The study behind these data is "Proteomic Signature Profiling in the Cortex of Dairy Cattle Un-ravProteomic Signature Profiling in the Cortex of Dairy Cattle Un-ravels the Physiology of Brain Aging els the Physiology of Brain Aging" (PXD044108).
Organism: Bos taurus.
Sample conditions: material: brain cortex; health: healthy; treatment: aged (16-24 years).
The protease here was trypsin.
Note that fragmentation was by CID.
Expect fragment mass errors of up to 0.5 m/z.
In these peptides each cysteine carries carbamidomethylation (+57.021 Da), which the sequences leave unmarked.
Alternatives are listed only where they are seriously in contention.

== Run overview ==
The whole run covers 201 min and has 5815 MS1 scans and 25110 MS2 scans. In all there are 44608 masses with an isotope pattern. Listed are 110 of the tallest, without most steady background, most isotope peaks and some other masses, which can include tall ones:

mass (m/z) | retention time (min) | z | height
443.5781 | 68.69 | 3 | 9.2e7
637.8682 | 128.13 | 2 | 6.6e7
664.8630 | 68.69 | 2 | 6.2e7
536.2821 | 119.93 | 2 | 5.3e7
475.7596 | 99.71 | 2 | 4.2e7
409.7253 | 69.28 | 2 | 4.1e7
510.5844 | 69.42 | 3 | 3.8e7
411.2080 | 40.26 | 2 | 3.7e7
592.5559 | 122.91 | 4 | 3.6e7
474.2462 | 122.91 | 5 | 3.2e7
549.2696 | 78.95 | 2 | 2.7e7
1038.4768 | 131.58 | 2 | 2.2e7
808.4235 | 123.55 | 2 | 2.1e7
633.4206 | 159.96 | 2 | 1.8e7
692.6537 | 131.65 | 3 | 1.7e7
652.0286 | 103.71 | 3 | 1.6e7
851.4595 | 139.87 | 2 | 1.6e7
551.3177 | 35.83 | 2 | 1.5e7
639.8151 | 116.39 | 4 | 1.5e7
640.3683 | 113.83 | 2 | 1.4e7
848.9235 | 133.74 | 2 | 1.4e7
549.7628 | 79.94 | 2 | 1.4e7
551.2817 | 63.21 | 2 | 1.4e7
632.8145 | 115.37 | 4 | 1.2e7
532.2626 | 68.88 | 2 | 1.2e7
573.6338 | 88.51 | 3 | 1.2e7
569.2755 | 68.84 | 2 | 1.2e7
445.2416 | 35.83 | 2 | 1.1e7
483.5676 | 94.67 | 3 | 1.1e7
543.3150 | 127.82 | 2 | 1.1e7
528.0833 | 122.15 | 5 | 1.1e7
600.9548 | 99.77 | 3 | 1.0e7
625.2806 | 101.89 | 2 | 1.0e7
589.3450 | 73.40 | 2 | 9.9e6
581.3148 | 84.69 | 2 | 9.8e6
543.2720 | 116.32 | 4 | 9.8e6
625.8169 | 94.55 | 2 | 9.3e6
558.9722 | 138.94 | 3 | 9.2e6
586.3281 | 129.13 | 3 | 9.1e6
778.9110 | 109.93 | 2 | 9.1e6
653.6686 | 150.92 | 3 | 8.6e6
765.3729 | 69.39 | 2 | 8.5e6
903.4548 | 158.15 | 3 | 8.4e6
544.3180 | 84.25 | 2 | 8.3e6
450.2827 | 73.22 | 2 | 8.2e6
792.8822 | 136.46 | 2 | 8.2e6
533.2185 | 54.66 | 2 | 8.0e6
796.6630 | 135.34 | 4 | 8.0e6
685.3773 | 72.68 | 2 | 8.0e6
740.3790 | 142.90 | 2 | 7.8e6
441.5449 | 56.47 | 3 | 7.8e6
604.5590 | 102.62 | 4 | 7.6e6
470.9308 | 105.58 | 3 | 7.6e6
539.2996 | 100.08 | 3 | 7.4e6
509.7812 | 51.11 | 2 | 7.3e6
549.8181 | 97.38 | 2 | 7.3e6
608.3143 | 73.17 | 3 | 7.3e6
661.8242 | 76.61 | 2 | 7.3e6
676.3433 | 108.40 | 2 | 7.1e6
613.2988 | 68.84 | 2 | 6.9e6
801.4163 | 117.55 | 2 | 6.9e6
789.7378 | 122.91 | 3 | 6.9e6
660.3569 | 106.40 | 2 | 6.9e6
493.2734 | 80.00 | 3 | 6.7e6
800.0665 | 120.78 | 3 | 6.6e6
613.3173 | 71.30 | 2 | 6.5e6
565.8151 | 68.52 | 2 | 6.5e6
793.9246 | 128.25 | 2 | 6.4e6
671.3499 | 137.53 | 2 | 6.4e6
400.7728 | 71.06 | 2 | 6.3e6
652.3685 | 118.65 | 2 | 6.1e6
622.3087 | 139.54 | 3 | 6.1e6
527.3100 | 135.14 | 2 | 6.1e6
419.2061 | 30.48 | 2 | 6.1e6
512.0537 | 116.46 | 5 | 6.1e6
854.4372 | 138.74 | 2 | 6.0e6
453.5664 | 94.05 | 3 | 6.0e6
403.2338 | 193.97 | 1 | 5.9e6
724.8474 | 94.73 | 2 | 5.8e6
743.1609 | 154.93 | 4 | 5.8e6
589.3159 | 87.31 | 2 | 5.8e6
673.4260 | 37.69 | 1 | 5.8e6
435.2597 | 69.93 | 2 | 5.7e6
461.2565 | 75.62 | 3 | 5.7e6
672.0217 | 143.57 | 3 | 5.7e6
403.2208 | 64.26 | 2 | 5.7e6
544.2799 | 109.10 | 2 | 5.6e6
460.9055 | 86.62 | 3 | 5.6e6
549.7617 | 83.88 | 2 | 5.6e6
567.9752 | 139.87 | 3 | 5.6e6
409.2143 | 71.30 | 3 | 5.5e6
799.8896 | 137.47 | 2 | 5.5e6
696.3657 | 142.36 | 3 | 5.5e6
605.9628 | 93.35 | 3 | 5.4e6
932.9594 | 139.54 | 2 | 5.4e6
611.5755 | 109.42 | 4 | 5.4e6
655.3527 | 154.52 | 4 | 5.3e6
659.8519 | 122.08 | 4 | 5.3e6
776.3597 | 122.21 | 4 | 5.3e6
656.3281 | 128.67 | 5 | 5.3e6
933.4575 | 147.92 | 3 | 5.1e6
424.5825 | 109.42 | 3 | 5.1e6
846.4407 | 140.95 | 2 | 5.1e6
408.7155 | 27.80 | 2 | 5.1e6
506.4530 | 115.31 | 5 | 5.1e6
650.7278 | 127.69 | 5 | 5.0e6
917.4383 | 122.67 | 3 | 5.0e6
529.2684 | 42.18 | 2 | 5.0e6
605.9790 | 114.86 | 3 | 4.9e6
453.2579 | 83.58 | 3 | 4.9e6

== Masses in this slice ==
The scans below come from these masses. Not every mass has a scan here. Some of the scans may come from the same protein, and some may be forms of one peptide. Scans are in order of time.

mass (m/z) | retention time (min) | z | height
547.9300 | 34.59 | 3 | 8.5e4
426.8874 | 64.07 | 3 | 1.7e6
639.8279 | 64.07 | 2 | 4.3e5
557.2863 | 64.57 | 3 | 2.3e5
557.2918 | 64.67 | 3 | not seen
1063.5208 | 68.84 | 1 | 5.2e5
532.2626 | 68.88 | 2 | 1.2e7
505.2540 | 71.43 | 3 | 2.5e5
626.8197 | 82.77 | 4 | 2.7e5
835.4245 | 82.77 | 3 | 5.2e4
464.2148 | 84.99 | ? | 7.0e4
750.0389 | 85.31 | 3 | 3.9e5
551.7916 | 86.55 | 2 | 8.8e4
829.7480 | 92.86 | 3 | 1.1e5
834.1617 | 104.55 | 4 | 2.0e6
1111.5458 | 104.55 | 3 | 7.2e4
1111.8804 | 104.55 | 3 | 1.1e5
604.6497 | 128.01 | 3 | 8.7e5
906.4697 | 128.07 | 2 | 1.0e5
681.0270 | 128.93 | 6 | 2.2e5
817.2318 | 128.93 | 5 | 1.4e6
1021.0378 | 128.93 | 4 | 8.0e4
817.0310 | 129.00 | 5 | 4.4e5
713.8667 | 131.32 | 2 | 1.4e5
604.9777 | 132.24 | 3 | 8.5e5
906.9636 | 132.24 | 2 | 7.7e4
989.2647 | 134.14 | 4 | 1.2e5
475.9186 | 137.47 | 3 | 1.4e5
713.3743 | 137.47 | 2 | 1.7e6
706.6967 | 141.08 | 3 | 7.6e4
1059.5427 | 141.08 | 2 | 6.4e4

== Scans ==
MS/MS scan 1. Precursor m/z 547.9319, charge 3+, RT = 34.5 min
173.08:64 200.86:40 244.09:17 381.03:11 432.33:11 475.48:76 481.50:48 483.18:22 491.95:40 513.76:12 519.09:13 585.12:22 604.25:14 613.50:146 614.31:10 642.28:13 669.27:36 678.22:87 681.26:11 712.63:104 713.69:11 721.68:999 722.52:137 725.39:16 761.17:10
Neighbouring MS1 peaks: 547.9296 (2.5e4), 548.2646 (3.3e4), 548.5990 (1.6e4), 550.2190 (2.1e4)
Putative peptide: SLSEGADEKAN[Deamidated]GTHPK, moderate
From: Pleckstrin and Sec7 domain containing 3 (PSD3, A0ABI0NWA2), if the peptide is right
Peak assignments: y9++ at 491.95; y11++ at 585.12; y12++ at 613.50; y13++ at 678.22; y14++ at 721.68; y14+++ at 481.50; b2+ at 200.86; a2+ at 173.08; y14-H2O++ or y14-NH3++ at 712.63

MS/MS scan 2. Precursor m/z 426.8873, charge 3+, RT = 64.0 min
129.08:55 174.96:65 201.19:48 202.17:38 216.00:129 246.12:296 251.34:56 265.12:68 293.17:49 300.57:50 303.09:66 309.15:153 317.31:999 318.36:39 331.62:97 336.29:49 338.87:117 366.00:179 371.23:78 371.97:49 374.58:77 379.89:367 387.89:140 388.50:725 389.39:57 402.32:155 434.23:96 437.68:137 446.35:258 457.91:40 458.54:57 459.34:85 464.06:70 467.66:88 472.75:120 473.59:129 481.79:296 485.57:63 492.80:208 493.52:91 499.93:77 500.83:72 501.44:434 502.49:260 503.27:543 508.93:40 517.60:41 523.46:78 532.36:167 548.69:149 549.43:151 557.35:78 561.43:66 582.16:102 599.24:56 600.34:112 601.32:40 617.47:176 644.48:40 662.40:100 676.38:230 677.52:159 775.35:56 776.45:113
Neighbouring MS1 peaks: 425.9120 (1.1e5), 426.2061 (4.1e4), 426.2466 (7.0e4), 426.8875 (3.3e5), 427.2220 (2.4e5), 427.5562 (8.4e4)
Putative peptide: SKFADLNDAAAR, very high
From: Glial fibrillary acidic protein (GFAP, Q28115)
Peak assignments: y2+ at 246.12; y3+ at 317.31; y5+ at 503.27; y6+ at 617.47; y6++ at 309.15; y7++ at 366.00; b2+ at 216.00; b4+ at 434.23; b5+ at 549.43; b6+ at 662.40; b6++ at 331.62; b7+ at 776.45; b8++ at 446.35; b9++ at 481.79; y4-NH3+ at 371.23; b7-H2O++ at 379.89; b9-H2O++ at 472.75; y4+ or b7++ at 388.50; y10++ or b5-NH3+ at 532.36

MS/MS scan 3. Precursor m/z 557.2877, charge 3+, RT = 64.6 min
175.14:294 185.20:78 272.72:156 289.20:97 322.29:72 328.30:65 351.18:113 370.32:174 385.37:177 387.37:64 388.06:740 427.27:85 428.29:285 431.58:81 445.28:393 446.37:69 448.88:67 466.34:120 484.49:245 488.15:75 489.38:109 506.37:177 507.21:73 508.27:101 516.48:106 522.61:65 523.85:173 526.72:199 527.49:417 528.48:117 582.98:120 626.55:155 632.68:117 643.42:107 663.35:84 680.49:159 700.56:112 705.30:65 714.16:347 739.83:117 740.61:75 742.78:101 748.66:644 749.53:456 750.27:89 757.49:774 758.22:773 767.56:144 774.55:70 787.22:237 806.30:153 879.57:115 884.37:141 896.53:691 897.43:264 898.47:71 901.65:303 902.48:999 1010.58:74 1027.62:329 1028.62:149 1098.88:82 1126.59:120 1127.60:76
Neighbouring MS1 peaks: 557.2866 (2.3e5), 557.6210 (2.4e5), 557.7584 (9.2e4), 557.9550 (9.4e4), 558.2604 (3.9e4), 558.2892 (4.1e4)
Putative peptide: RSYVSSSEMVVGGRR, very high
From: Glial fibrillary acidic protein (GFAP, Q28115)
Peak assignments: y1+ at 175.14; y4+ at 445.28; y5++ at 272.72; y6+ at 643.42; y6++ at 322.29; y7+ at 774.55; y7++ at 388.06; y11++ at 582.98; y12++ at 632.68; y13++ at 714.16; y14++ at 757.49; b4+ at 506.37; b6+ at 680.49; b7+ at 767.56; b8+ at 896.53; b8++ at 448.88; b9+ at 1027.62; b10+ at 1126.59; b14++ at 748.66; y3-H2O+ at 370.32; y4-H2O+ at 427.27; y4-NH3+ at 428.29; y6-NH3+ at 626.55; b4-NH3+ at 489.38; b6-NH3+ at 663.35; b9-NH3+ at 1010.58; y4+ isotope at 446.37; b4+ isotope at 507.21; b8+ isotope at 897.43; b9+ isotope at 1028.62; b10+ isotope at 1127.60

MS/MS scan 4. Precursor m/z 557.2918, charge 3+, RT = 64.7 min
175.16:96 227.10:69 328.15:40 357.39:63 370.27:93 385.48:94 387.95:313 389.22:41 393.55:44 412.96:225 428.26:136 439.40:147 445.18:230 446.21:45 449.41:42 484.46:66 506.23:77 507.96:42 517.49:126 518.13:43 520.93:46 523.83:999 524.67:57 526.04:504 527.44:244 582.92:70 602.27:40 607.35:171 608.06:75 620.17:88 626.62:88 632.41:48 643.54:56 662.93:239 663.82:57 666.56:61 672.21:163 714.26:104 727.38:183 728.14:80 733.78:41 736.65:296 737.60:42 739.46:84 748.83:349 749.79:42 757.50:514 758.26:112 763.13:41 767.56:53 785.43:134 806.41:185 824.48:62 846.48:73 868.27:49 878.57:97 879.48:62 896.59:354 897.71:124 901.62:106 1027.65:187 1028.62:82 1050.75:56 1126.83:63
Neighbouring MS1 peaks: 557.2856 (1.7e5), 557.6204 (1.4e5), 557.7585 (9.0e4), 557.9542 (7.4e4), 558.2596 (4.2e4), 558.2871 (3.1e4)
The same precursor as scan 3 and at about the same time. Shared peaks include scan 3's y1+, y4+, y6+, y7++, y11++, y12++, y13++ and y14++.
Putative peptide: RSYVSSSEMVVGGRR, high
From: Glial fibrillary acidic protein (GFAP, Q28115)
Peak assignments: y1+ at 175.16; y4+ at 445.18; y6+ at 643.54; y7++ at 387.95; y11++ at 582.92; y12++ at 632.41; y13++ at 714.26; y14++ at 757.50; b4+ at 506.23; b7+ at 767.56; b8+ at 896.59; b9+ at 1027.65; b14++ at 748.83; y3-H2O+ at 370.27; y4-NH3+ at 428.26; y5-NH3+ at 527.44; b2-NH3+ at 227.10; b14-H2O++ or a7+ at 739.46; y4+ isotope at 446.21; b8+ isotope at 897.71; b9+ isotope at 1028.62

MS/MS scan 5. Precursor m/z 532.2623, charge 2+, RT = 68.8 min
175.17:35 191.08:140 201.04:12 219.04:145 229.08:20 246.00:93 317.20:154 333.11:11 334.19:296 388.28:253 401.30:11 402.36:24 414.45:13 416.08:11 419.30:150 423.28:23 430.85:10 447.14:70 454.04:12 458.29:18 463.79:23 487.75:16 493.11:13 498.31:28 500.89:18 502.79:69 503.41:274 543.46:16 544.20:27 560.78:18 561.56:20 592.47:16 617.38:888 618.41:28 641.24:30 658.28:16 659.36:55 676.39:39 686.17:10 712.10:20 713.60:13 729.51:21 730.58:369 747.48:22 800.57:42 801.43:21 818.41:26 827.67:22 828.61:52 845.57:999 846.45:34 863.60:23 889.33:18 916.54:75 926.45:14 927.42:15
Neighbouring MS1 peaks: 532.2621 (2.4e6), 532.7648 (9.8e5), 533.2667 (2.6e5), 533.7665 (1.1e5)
Compared with scan 2, this peptide measures about 215.13 Da lighter. Recurring here: scan 2's y2+, y3+, y5+ and y6+. Moved by the same mass: scan 2's b4+ to 219.04 (b2+ here), b5+ to 334.19 (b3+ here), b6+ to 447.14 (b4+ here).
Putative peptide: FADLNDAAAR, very high
From: Glial fibrillary acidic protein (GFAP, Q28115)
Peak assignments: y1+ at 175.17; y2+ at 246.00; y3+ at 317.20; y4+ at 388.28; y5+ at 503.41; y6+ at 617.38; y7+ at 730.58; y8+ at 845.57; y8++ at 423.28; y9+ at 916.54; b2+ at 219.04; b3+ at 334.19; b4+ at 447.14; b6+ at 676.39; b7+ at 747.48; b8+ at 818.41; y2-NH3+ at 229.08; b5-NH3+ at 544.20; b6-NH3+ at 659.36; b7-H2O+ at 729.51; b8-H2O+ at 800.57; a2+ at 191.08; a4+ at 419.30; y6+ isotope at 618.41; y8+ isotope at 846.45

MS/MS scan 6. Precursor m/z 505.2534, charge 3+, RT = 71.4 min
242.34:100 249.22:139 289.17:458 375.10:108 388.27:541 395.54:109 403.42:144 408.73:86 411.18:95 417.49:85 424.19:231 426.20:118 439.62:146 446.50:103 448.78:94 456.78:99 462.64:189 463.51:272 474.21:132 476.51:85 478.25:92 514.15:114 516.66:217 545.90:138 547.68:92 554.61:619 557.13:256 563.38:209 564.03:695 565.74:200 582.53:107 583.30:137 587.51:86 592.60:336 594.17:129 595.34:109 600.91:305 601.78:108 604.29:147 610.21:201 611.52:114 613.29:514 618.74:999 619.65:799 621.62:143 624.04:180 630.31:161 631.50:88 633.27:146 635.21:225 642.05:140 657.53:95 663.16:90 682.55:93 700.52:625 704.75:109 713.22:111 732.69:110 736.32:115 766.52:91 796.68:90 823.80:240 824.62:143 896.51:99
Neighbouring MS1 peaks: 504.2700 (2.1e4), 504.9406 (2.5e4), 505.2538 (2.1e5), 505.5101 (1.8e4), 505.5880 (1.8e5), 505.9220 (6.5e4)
Compared with scan 3, this peptide measures about 156.10 Da lighter. The peaks in common include that scan's b8+ and b8++. Shifted by that mass, divided by the ion's charge: scan 3's y4+ to 289.17 (y3+ here), y12++ to 554.61 (y11++ here).
Putative peptide: RSYVSSSEMVVGGR, high
From: Glial fibrillary acidic protein (GFAP, Q28115)
Peak assignments: y3+ at 289.17; y4+ at 388.27; y11++ at 554.61; b8+ at 896.51; b8++ at 448.78; b10++ at 564.03; b11++ at 613.29; b12++ at 642.05

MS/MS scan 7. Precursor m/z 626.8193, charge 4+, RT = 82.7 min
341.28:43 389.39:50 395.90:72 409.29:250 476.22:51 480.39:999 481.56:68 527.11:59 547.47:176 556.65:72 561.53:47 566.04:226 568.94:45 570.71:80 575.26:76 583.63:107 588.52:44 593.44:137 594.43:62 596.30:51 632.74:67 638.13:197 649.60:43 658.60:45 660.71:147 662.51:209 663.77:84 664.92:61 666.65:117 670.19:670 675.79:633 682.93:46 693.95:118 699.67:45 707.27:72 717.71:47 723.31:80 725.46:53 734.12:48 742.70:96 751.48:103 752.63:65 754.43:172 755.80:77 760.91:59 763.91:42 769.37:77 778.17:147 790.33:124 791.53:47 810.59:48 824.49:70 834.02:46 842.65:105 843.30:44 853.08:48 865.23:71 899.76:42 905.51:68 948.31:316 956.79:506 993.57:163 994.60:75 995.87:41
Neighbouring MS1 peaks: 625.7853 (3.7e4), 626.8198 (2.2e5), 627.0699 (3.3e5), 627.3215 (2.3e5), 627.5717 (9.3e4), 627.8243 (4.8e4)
Putative peptide: QKLQDETNQRLEAENNLAAYR, very high
From: Glial fibrillary acidic protein (GFAP, Q28115)
Peak assignments: y3+ at 409.29; y4+ at 480.39; y5+ at 593.44; b12++ at 742.70; b13++ at 778.17; b14++ at 842.65; b16++ at 956.79; b16+++ at 638.13; b17+++ at 675.79; b19+++ at 723.31; b6-NH3+ at 725.46; y4+ isotope at 481.56; y5+ isotope at 594.43

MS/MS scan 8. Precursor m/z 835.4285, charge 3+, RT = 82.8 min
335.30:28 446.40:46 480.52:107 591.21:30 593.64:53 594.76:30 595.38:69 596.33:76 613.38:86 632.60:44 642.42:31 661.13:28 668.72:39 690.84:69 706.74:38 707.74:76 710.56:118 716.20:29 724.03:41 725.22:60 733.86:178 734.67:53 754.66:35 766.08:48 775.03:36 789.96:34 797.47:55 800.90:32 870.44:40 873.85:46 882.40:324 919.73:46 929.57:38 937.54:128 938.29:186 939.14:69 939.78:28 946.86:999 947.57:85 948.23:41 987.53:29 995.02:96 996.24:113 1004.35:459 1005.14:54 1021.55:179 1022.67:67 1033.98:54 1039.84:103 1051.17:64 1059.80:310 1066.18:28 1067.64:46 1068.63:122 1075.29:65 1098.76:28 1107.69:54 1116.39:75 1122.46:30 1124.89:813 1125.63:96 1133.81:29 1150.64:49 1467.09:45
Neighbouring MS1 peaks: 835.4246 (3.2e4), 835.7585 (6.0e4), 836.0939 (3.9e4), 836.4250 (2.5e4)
Putative peptide: QKLQDETNQRLEAENNLAAYR, high
From: Glial fibrillary acidic protein (GFAP, Q28115)
Peak assignments: y5+ at 593.64; y9+ at 1021.55; y10+ at 1150.64; y11++ at 632.60; y12++ at 710.56; y15++ at 882.40; y16++ at 946.86; y17++ at 1004.35; y19++ at 1124.89; b5+ at 613.38; y16-H2O++ at 937.54; y17-H2O++ at 995.02; b5-H2O+ at 595.38; b9-H2O+ at 1067.64; b16-H2O++ at 947.57; b18-H2O++ at 1039.84; y4+ or b4-H2O+ at 480.52; b12-H2O++ or b12-NH3++ at 733.86; y9+ isotope at 1022.67

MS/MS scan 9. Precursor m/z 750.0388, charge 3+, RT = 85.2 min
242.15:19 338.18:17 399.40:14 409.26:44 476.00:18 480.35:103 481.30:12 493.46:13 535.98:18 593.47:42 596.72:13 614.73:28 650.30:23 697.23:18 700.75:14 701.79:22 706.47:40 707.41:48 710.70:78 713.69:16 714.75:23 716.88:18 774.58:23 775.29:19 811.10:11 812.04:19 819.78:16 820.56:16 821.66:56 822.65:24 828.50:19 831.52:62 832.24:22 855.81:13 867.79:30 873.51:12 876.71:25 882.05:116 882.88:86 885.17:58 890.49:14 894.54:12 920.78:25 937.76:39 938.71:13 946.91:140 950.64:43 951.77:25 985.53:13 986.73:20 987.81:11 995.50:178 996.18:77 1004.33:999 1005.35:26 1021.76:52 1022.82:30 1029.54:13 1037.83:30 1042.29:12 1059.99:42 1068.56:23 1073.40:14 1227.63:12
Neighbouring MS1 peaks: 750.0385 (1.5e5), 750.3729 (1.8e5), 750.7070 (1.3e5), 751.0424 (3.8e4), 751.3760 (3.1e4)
Relative to scan 7, this peptide measures about 256.15 Da lighter. Recurring here: that scan's y3+, y4+ and y5+. Moved by the same mass, divided by the ion's charge: that scan's b12++ to 614.73 (b10++ here), b14++ to 714.75 (b12++ here).
Putative peptide: LQDETNQRLEAENNLAAYR, very high
From: Glial fibrillary acidic protein (GFAP, Q28115)
Peak assignments: y3+ at 409.26; y4+ at 480.35; y5+ at 593.47; y6+ at 707.41; y7+ at 821.66; y8+ at 950.64; y9+ at 1021.76; y12++ at 710.70; y13++ at 774.58; y14++ at 831.52; y15++ at 882.05; y16++ at 946.91; y17++ at 1004.33; b10++ at 614.73; b12++ at 714.75; b15++ at 885.17; b16++ at 920.78; b18++ at 1037.83; y16-H2O++ at 937.76; y4+ isotope at 481.30; y7+ isotope at 822.65; y8+ isotope at 951.77; y9+ isotope at 1022.82

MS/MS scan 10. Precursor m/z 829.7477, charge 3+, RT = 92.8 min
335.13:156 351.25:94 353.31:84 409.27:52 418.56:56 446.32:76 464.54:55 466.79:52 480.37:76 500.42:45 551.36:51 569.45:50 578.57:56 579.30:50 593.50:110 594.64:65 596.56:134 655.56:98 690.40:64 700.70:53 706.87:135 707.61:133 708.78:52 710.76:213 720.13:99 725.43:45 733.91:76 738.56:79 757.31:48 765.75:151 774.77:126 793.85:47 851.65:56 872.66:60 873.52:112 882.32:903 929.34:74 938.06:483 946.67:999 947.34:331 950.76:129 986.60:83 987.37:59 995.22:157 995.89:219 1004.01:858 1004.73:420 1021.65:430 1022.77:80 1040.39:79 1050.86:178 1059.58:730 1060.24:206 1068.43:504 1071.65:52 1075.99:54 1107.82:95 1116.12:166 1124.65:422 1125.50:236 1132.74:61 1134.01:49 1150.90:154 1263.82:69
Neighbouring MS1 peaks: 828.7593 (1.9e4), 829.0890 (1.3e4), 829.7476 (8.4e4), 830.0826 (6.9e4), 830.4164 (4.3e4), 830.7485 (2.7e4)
Relative to scan 8, this peptide measures about 17.04 Da lighter. The peaks in common include scan 8's y5+, y9+, y10+, y12++, y15++, y16++, y17++ and y19++. Shifted by that mass: scan 8's b5+ to 596.56.
Putative peptide: [Gln->pyro-Glu]-QKLQDETNQRLEAENNLAAYR, very high
From: Glial fibrillary acidic protein (GFAP, Q28115)
Peak assignments: y4+ at 480.37; y5+ at 593.50; y6+ at 707.61; y8+ at 950.76; y9+ at 1021.65; y10+ at 1150.90; y11+ at 1263.82; y12++ at 710.76; y13++ at 774.77; y15++ at 882.32; y16++ at 946.67; y17++ at 1004.01; y18++ at 1068.43; y19++ at 1124.65; b3+ at 353.31; b5+ at 596.56; b18++ at 1040.39; b19++ at 1075.99; y10-H2O+ at 1132.74; y13-H2O++ at 765.75; y17-H2O++ at 995.22; b4-NH3+ at 464.54; b5-H2O+ at 578.57; b17-H2O++ or y17-NH3++ at 995.89; y6+ isotope at 708.78; y9+ isotope at 1022.77

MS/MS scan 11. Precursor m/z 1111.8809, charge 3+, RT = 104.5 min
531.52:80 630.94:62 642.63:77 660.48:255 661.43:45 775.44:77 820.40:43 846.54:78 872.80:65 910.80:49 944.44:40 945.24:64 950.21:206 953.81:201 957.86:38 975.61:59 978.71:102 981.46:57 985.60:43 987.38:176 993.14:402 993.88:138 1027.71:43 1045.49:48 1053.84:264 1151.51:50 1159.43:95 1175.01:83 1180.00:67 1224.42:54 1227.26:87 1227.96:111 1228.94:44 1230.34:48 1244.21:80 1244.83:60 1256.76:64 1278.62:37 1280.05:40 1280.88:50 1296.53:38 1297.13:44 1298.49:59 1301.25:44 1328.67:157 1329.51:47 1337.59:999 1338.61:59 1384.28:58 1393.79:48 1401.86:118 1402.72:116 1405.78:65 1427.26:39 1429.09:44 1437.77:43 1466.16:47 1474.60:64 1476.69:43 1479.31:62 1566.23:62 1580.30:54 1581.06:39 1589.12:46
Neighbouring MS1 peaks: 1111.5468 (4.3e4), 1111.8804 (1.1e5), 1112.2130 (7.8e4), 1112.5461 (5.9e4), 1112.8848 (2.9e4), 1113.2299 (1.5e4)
Putative peptide: LQDETNQRLEAENNLAAYRQ[Deamidated]EADEATLAR, low; alternatively LQDETNQRLEAENN[Deamidated]LAAYRQEADEATLAR, very low; alternatively LQDETNQRLEAEN[Deamidated]NLAAYRQEADEATLAR, very low
From: Glial fibrillary acidic protein (GFAP, Q28115), if the peptide is right
Peak assignments for the first candidate: y5+ at 531.52; y6+ at 660.48; y7+ at 775.44; y8+ at 846.54; y9+ at 975.61; y21++ at 1175.01; y25+++ at 950.21; b8+ at 985.60; b23++ at 1337.59; b25++ at 1437.77; b28++ at 1580.30; y12-H2O+ at 1405.78; b23-H2O++ at 1328.67; y19++ or b28+++ at 1053.84; y6+ isotope at 661.43

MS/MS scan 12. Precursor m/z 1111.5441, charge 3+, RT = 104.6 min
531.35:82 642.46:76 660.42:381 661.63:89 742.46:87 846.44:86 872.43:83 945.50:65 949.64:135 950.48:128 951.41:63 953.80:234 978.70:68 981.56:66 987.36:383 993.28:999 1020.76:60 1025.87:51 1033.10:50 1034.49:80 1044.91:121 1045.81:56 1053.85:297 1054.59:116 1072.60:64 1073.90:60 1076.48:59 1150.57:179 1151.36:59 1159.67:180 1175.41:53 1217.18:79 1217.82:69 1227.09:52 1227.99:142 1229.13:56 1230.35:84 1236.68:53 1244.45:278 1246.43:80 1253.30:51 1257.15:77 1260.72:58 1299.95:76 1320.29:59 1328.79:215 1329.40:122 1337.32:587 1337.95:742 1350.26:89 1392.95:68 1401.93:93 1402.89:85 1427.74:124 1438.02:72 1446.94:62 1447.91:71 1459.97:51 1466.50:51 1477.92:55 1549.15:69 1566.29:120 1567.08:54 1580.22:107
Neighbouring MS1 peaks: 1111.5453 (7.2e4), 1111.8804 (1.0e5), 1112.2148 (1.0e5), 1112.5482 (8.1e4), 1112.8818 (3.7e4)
Putative peptide: LQDETNQRLEAENNLAAYRQEADEATLAR, low
From: Glial fibrillary acidic protein (GFAP, Q28115), if the peptide is right
Peak assignments: y5+ at 531.35; y6+ at 660.42; y8+ at 846.44; y17++ at 953.80; y26+++ at 993.28; b12+ at 1427.74; b23++ at 1337.32; b24++ at 1401.93; b28++ at 1580.22; y6-H2O+ at 642.46; y19++ or b28+++ at 1053.85; b21++ or y22-NH3++ at 1244.45

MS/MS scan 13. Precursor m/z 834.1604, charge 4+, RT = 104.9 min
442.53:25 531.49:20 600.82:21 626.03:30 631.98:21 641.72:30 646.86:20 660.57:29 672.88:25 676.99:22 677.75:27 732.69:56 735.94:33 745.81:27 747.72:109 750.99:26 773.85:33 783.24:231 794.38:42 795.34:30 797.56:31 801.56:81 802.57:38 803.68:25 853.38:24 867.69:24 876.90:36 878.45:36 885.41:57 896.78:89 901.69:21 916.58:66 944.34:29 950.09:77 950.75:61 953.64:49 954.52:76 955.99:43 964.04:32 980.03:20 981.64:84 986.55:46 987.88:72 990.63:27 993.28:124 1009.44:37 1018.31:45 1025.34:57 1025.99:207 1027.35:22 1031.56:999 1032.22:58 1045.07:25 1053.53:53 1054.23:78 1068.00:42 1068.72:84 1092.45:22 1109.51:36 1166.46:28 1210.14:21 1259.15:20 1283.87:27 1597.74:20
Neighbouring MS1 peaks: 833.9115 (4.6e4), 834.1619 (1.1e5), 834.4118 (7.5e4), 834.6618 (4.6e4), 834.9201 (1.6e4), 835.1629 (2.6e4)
Putative peptide: LQDETNQRLEAENNLAAYRQEADEATLAR isolated at M+1, very low; alternatively LQDETN[Deamidated]QRLEAENNLAAYRQEADEATLAR, very low; alternatively LQDETNQRLEAENNLAAYRQ[Deamidated]EADEATLAR, very low; alternatively LQ[Deamidated]DETNQRLEAENNLAAYRQEADEATLAR, very low
From: Glial fibrillary acidic protein (GFAP, Q28115), if the peptide is right
Peak assignments for the first candidate: y5+ at 531.49; y13++ at 747.72; y14++ at 783.24; y16++ at 896.78; y17++ at 953.64; y26+++ at 993.28; y27+++ at 1031.56; b17++ at 955.99; a7+ at 801.56

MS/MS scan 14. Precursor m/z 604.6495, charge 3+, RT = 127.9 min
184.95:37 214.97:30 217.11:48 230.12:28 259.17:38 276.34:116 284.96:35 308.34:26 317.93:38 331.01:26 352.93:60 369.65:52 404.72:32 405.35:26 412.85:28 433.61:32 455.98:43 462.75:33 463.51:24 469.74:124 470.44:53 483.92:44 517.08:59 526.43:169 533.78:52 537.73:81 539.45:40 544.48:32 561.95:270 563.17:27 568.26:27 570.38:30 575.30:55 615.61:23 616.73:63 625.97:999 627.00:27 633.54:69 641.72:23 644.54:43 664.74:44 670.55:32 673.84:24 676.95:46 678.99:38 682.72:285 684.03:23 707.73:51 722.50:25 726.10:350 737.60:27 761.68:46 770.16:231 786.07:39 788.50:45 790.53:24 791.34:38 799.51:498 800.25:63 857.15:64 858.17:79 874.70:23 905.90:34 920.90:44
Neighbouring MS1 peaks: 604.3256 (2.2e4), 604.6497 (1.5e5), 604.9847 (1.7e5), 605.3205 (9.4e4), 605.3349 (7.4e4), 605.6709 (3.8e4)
Putative peptide: VDFSLAGALNSGFKETR, very high
From: Glial fibrillary acidic protein (GFAP, Q28115)
Peak assignments: y2+ at 276.34; y3+ at 405.35; y6+ at 737.60; y8++ at 469.74; y9++ at 526.43; y10++ at 561.95; y12++ at 625.97; y13++ at 682.72; y14++ at 726.10; y15++ at 799.51; y16++ at 857.15; b6+ at 633.54; b8+ at 761.68; b9+ at 874.70; b5-H2O+ at 544.48

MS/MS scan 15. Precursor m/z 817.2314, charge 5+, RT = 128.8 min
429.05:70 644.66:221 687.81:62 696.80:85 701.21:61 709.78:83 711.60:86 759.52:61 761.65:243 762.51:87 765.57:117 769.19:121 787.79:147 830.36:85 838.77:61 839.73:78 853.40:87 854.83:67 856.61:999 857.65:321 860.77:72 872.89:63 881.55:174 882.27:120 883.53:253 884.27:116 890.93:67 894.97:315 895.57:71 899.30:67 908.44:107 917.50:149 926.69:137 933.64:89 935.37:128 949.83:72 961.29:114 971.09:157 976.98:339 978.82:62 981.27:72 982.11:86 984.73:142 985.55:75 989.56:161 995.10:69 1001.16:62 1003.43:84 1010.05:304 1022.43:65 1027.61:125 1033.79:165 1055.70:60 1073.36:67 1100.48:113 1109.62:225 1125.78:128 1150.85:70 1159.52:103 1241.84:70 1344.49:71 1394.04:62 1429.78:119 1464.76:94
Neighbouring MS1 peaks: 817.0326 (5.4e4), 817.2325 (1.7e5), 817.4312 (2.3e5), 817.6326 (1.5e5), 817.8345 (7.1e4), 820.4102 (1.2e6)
Putative peptide: KIHEEEVRELQ[Deamidated]EQLAQQQVHVEMDVAKPDLTAALR, very low; alternatively KIHEEEVR[Deamidated]ELQEQLAQQQVHVEMDVAKPDLTAALR, very low; alternatively KIHEEEVRELQEQLAQ[Deamidated]QQVHVEMDVAKPDLTAALR, very low; alternatively KIHEEEVRELQEQ[Deamidated]LAQQQVHVEMDVAKPDLTAALR, very low
From: Glial fibrillary acidic protein (GFAP, Q28115), if the peptide is right
Peak assignments for the first candidate: y6+ at 644.66; y7+ at 759.52; y8+ at 856.61; y8++ at 429.05; y9+ at 984.73; y10+ at 1055.70; y13++ at 701.21; y14++ at 765.57; y16++ at 883.53; y23+++ at 854.83; b12++ at 761.65; b14++ at 882.27; b15++ at 917.50; b18++ at 1109.62; b19++ at 1159.52; b22+++ at 894.97; b24++ at 1464.76; b24+++ at 976.98; b25+++ at 1010.05; b26+++ at 1033.79; y8+ isotope at 857.65; y9+ isotope at 985.55

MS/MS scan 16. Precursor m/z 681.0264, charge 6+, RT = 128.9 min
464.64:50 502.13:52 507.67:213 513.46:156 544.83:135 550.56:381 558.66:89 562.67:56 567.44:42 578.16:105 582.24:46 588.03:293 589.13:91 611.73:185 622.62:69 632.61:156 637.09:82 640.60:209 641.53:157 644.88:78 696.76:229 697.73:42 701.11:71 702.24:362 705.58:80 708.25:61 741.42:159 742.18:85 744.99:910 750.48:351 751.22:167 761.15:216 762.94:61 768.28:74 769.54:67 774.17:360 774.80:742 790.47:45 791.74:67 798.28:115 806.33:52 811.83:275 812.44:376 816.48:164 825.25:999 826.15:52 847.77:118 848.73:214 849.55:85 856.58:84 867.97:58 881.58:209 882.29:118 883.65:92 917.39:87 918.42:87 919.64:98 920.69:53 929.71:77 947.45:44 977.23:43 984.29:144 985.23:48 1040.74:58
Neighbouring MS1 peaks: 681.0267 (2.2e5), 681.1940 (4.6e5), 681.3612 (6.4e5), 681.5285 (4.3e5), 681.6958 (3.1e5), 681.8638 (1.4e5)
Putative peptide: KIHEEEVRELQEQLAQQQVHVEMDVAKPDLTAALR, high
From: Glial fibrillary acidic protein (GFAP, Q28115)
Peak assignments: y8+ at 856.58; y16++ at 883.65; y20+++ at 750.48; y21+++ at 774.17; b10++ at 632.61; b12++ at 761.15; b13++ at 825.25; b14++ at 881.58; y7-H2O+ at 741.42

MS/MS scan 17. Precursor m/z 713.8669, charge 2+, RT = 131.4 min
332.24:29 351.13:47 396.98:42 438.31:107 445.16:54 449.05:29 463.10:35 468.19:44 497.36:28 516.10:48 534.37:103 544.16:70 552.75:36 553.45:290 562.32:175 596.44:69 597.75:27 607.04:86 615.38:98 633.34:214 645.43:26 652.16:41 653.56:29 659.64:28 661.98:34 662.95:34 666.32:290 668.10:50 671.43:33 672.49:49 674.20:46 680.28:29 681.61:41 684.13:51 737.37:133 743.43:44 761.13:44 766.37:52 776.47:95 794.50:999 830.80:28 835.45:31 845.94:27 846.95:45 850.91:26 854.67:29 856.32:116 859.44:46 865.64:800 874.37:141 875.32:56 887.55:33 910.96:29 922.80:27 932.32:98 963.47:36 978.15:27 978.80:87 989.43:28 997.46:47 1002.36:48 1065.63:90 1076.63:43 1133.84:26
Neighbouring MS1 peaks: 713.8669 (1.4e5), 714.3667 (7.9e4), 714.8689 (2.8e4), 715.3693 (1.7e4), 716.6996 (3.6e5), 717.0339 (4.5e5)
Relative to scan 14, the neutral mass is about 385.21 Da lighter. Recurring here: that scan's b6+ and b9+. Moved by the same mass, divided by the ion's charge: scan 14's y15++ to 607.04 (y12++ here).
Putative peptide: VDFSLAGALN[Deamidated]SGFK, very high
From: Glial fibrillary acidic protein (GFAP, Q28115)
Peak assignments: y3+ at 351.13; y4+ at 438.31; y5+ at 553.45; y6+ at 666.32; y7+ at 737.37; y8+ at 794.50; y9+ at 865.64; y10+ at 978.80; y11+ at 1065.63; y12++ at 607.04; b5+ at 562.32; b6+ at 633.34; b9+ at 874.37; b10+ at 989.43; b11+ at 1076.63; y8-H2O+ at 776.47; b6-H2O+ at 615.38; b7-H2O+ at 672.49; b8-H2O+ at 743.43; b9-H2O+ at 856.32; a5+ at 534.37; b9+ isotope at 875.32

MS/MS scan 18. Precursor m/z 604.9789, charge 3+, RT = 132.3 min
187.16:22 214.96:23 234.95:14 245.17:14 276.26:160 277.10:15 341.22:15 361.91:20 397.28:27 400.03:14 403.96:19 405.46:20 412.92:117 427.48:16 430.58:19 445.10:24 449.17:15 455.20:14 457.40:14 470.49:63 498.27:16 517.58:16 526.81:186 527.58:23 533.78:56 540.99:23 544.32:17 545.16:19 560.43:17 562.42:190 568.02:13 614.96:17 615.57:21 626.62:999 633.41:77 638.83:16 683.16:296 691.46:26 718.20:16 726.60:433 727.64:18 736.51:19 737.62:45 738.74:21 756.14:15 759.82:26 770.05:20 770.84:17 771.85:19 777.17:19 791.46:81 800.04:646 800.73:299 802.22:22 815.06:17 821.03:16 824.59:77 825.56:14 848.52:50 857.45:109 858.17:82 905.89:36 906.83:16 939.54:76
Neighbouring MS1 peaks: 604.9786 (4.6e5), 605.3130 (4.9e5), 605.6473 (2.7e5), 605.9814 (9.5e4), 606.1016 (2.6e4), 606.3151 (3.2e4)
Against scan 14, this peptide measures about 0.99 Da heavier. The peaks in common include that scan's b6+, y2+, y6+, y9++, y13++ and y16++.
Putative peptide: VDFSLAGALN[Deamidated]SGFKETR, high
From: Glial fibrillary acidic protein (GFAP, Q28115)
Peak assignments: y2+ at 276.26; y6+ at 737.62; y7+ at 824.59; y7++ at 412.92; y8+ at 939.54; y8++ at 470.49; y9++ at 526.81; y12++ at 626.62; y13++ at 683.16; y14++ at 726.60; y15++ at 800.04; y16++ at 857.45; b6+ at 633.41; y16-H2O++ at 848.52; a2+ at 187.16; b5+ or y10++ at 562.42; y6+ isotope at 738.74; y7+ isotope at 825.56

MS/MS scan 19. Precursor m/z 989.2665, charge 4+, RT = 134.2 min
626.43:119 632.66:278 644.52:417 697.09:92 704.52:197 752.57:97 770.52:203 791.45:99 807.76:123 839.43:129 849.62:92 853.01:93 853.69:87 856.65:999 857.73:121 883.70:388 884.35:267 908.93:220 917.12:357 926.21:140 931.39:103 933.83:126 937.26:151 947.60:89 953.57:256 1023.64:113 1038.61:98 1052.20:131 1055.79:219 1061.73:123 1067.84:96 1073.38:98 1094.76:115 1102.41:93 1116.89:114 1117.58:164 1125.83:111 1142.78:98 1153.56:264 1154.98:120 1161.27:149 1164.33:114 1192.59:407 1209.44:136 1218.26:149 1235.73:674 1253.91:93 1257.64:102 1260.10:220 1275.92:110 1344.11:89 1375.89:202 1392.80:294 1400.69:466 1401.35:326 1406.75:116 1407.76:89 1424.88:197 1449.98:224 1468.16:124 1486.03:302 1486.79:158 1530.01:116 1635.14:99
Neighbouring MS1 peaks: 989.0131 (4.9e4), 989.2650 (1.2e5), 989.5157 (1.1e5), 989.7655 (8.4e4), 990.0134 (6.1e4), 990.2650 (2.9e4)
Putative peptide: IHEEEVRELQEQLAQQQVHVEMDVAKPDLTAALR isolated at M+1, low; alternatively IHEEEVRELQEQLAQQ[Deamidated]QVHVEMDVAKPDLTAALR, very low; alternatively IHEEEVRELQEQLAQQQ[Deamidated]VHVEMDVAKPDLTAALR, very low; alternatively IHEEEVRELQEQLAQ[Deamidated]QQVHVEMDVAKPDLTAALR, very low
From: Glial fibrillary acidic protein (GFAP, Q28115)
Peak assignments for the first candidate: y6+ at 644.52; y8+ at 856.65; y10+ at 1055.79; y14+ at 1530.01; y16++ at 883.70; b10++ at 632.66; b11+ at 1392.80; b14++ at 853.01; b15++ at 917.12; b18++ at 1094.76; b24++ at 1449.98; b9-H2O+ at 1117.58; y8+ isotope at 857.73

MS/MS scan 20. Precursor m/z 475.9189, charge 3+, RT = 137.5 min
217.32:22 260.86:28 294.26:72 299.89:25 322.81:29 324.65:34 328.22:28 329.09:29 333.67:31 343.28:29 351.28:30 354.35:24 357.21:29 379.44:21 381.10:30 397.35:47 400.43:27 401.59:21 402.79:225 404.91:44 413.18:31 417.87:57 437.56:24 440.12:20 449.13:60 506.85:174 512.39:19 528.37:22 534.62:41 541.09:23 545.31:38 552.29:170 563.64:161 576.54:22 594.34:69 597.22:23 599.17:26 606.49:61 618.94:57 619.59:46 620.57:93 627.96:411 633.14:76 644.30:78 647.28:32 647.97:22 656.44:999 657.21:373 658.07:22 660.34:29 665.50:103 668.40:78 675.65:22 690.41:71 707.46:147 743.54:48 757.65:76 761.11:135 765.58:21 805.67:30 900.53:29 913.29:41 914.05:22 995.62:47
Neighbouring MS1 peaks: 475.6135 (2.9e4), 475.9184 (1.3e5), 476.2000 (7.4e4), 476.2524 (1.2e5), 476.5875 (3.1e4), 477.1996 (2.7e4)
Putative peptide: VDFSLAGALNSGFK, very high
From: Glial fibrillary acidic protein (GFAP, Q28115)
Peak assignments: y2+ at 294.26; y3+ at 351.28; y5+ at 552.29; y6+ at 665.50; y8++ at 397.35; y12++ at 606.49; b4+ at 449.13; b7+ at 690.41; b8+ at 761.11

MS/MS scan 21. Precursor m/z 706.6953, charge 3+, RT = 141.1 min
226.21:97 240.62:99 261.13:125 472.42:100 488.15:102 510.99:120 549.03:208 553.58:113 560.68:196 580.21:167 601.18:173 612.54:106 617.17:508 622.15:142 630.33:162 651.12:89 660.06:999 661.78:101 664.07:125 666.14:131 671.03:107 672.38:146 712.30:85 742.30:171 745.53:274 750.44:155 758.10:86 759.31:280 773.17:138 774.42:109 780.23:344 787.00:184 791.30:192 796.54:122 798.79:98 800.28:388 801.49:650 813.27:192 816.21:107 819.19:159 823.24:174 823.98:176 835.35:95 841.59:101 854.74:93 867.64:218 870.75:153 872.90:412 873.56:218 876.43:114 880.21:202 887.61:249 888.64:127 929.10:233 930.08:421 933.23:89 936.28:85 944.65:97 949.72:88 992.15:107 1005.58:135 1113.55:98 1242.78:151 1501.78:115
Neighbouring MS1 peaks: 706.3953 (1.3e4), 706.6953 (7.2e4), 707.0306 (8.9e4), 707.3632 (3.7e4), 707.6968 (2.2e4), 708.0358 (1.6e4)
Putative peptide: VLLFQAQSPEEMQGWINK, very high
From: Pleckstrin and Sec7 domain containing 3 (PSD3, A0ABI0NWA2)
Peak assignments: y2+ at 261.13; y5+ at 617.17; y6+ at 745.53; y7+ at 876.43; y8+ at 1005.58; y11++ at 660.06; y13++ at 759.31; y14++ at 823.24; b5+ at 601.18; b6+ at 672.38; b7+ at 800.28; b8+ at 887.61; b10+ at 1113.55; b11+ at 1242.78; b11++ at 622.15; b13+ at 1501.78; b14++ at 780.23; b15++ at 872.90; b13-H2O++ at 742.30; b8+ isotope at 888.64

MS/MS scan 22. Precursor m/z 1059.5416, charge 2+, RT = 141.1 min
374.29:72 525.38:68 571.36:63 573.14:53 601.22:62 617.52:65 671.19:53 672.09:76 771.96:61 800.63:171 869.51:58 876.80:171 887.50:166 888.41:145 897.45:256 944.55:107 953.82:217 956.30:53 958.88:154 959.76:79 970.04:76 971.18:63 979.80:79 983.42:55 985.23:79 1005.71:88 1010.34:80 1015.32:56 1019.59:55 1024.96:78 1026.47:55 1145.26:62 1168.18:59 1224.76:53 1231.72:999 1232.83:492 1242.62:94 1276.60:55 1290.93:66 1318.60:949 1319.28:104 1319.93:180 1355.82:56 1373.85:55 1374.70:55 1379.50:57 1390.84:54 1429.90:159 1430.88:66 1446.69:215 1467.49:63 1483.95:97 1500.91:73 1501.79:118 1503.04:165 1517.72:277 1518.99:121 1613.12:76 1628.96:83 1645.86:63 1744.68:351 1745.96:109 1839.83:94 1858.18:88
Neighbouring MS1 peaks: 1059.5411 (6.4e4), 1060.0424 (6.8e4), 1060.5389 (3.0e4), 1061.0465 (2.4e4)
Same neutral mass as scan 21, at another charge and at about the same time. Recurring here: that scan's b7+, b8+, b11+, b13+ and y5+.
Putative peptide: VLLFQAQSPEEMQGWINK, very high
From: Pleckstrin and Sec7 domain containing 3 (PSD3, A0ABI0NWA2)
Peak assignments: y3+ at 374.29; y5+ at 617.52; y10+ at 1231.72; y11+ at 1318.60; y12+ at 1446.69; y13+ at 1517.72; y14+ at 1645.86; y16++ at 953.82; b7+ at 800.63; b8+ at 887.50; b11+ at 1242.62; b12+ at 1373.85; b13+ at 1501.79; b15+ at 1744.68; y16-H2O++ at 944.55; b8-H2O+ at 869.51; b11-H2O+ at 1224.76; b12-H2O+ at 1355.82; b16-H2O+ at 1839.83; y10+ isotope at 1232.83; b12+ isotope at 1374.70

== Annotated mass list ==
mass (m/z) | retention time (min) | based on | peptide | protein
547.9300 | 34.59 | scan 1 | SLSEGADEKAN[Deamidated]GTHPK (uncertain) | PSD3, if the peptide is right
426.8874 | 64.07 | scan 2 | SKFADLNDAAAR | GFAP
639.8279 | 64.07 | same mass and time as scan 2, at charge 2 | SKFADLNDAAAR | GFAP
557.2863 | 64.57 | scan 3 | RSYVSSSEMVVGGRR | GFAP
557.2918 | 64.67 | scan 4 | RSYVSSSEMVVGGRR | GFAP
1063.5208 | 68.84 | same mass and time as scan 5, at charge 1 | FADLNDAAAR | GFAP
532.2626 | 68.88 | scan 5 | FADLNDAAAR | GFAP
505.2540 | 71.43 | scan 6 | RSYVSSSEMVVGGR | GFAP
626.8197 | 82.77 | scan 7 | QKLQDETNQRLEAENNLAAYR | GFAP
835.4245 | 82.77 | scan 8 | QKLQDETNQRLEAENNLAAYR | GFAP
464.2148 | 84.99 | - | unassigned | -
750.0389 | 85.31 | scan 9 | LQDETNQRLEAENNLAAYR | GFAP
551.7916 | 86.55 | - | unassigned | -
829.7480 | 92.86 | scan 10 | [Gln->pyro-Glu]-QKLQDETNQRLEAENNLAAYR | GFAP
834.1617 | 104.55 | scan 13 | LQDETNQRLEAENNLAAYRQEADEATLAR isolated at M+1 (only a guess) | GFAP, if the peptide is right
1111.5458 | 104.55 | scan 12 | LQDETNQRLEAENNLAAYRQEADEATLAR (uncertain) | GFAP, if the peptide is right
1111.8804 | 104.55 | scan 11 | LQDETNQRLEAENNLAAYRQ[Deamidated]EADEATLAR (only a guess) | GFAP, if the peptide is right
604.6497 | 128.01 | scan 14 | VDFSLAGALNSGFKETR | GFAP
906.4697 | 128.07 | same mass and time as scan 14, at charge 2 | VDFSLAGALNSGFKETR | GFAP
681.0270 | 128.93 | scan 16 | KIHEEEVRELQEQLAQQQVHVEMDVAKPDLTAALR | GFAP
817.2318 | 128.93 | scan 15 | KIHEEEVRELQ[Deamidated]EQLAQQQVHVEMDVAKPDLTAALR (only a guess) | GFAP, if the peptide is right
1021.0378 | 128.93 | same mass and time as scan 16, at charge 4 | KIHEEEVRELQEQLAQQQVHVEMDVAKPDLTAALR | GFAP
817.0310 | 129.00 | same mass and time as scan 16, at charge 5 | KIHEEEVRELQEQLAQQQVHVEMDVAKPDLTAALR | GFAP
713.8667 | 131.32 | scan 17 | VDFSLAGALN[Deamidated]SGFK | GFAP
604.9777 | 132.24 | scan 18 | VDFSLAGALN[Deamidated]SGFKETR | GFAP
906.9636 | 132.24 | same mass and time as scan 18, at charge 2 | VDFSLAGALN[Deamidated]SGFKETR | GFAP
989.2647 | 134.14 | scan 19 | IHEEEVRELQEQLAQQQVHVEMDVAKPDLTAALR isolated at M+1 (modification uncertain) | GFAP
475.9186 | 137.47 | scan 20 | VDFSLAGALNSGFK | GFAP
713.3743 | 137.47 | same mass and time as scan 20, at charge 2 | VDFSLAGALNSGFK | GFAP
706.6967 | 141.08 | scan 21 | VLLFQAQSPEEMQGWINK | PSD3
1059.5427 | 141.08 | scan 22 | VLLFQAQSPEEMQGWINK | PSD3

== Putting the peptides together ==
- Scans 2, 3, 4, 5, 6, 7, 8, 9, 10, 14, 16, 17, 18, 19 and 20: 10 peptides of Glial fibrillary acidic protein (GFAP, Q28115). These scans cover residues 12-26, 46-62, 149-169, 198-232 and 255-266 of its 428 residues. Scans 11, 12, 13 and 15 may belong here too.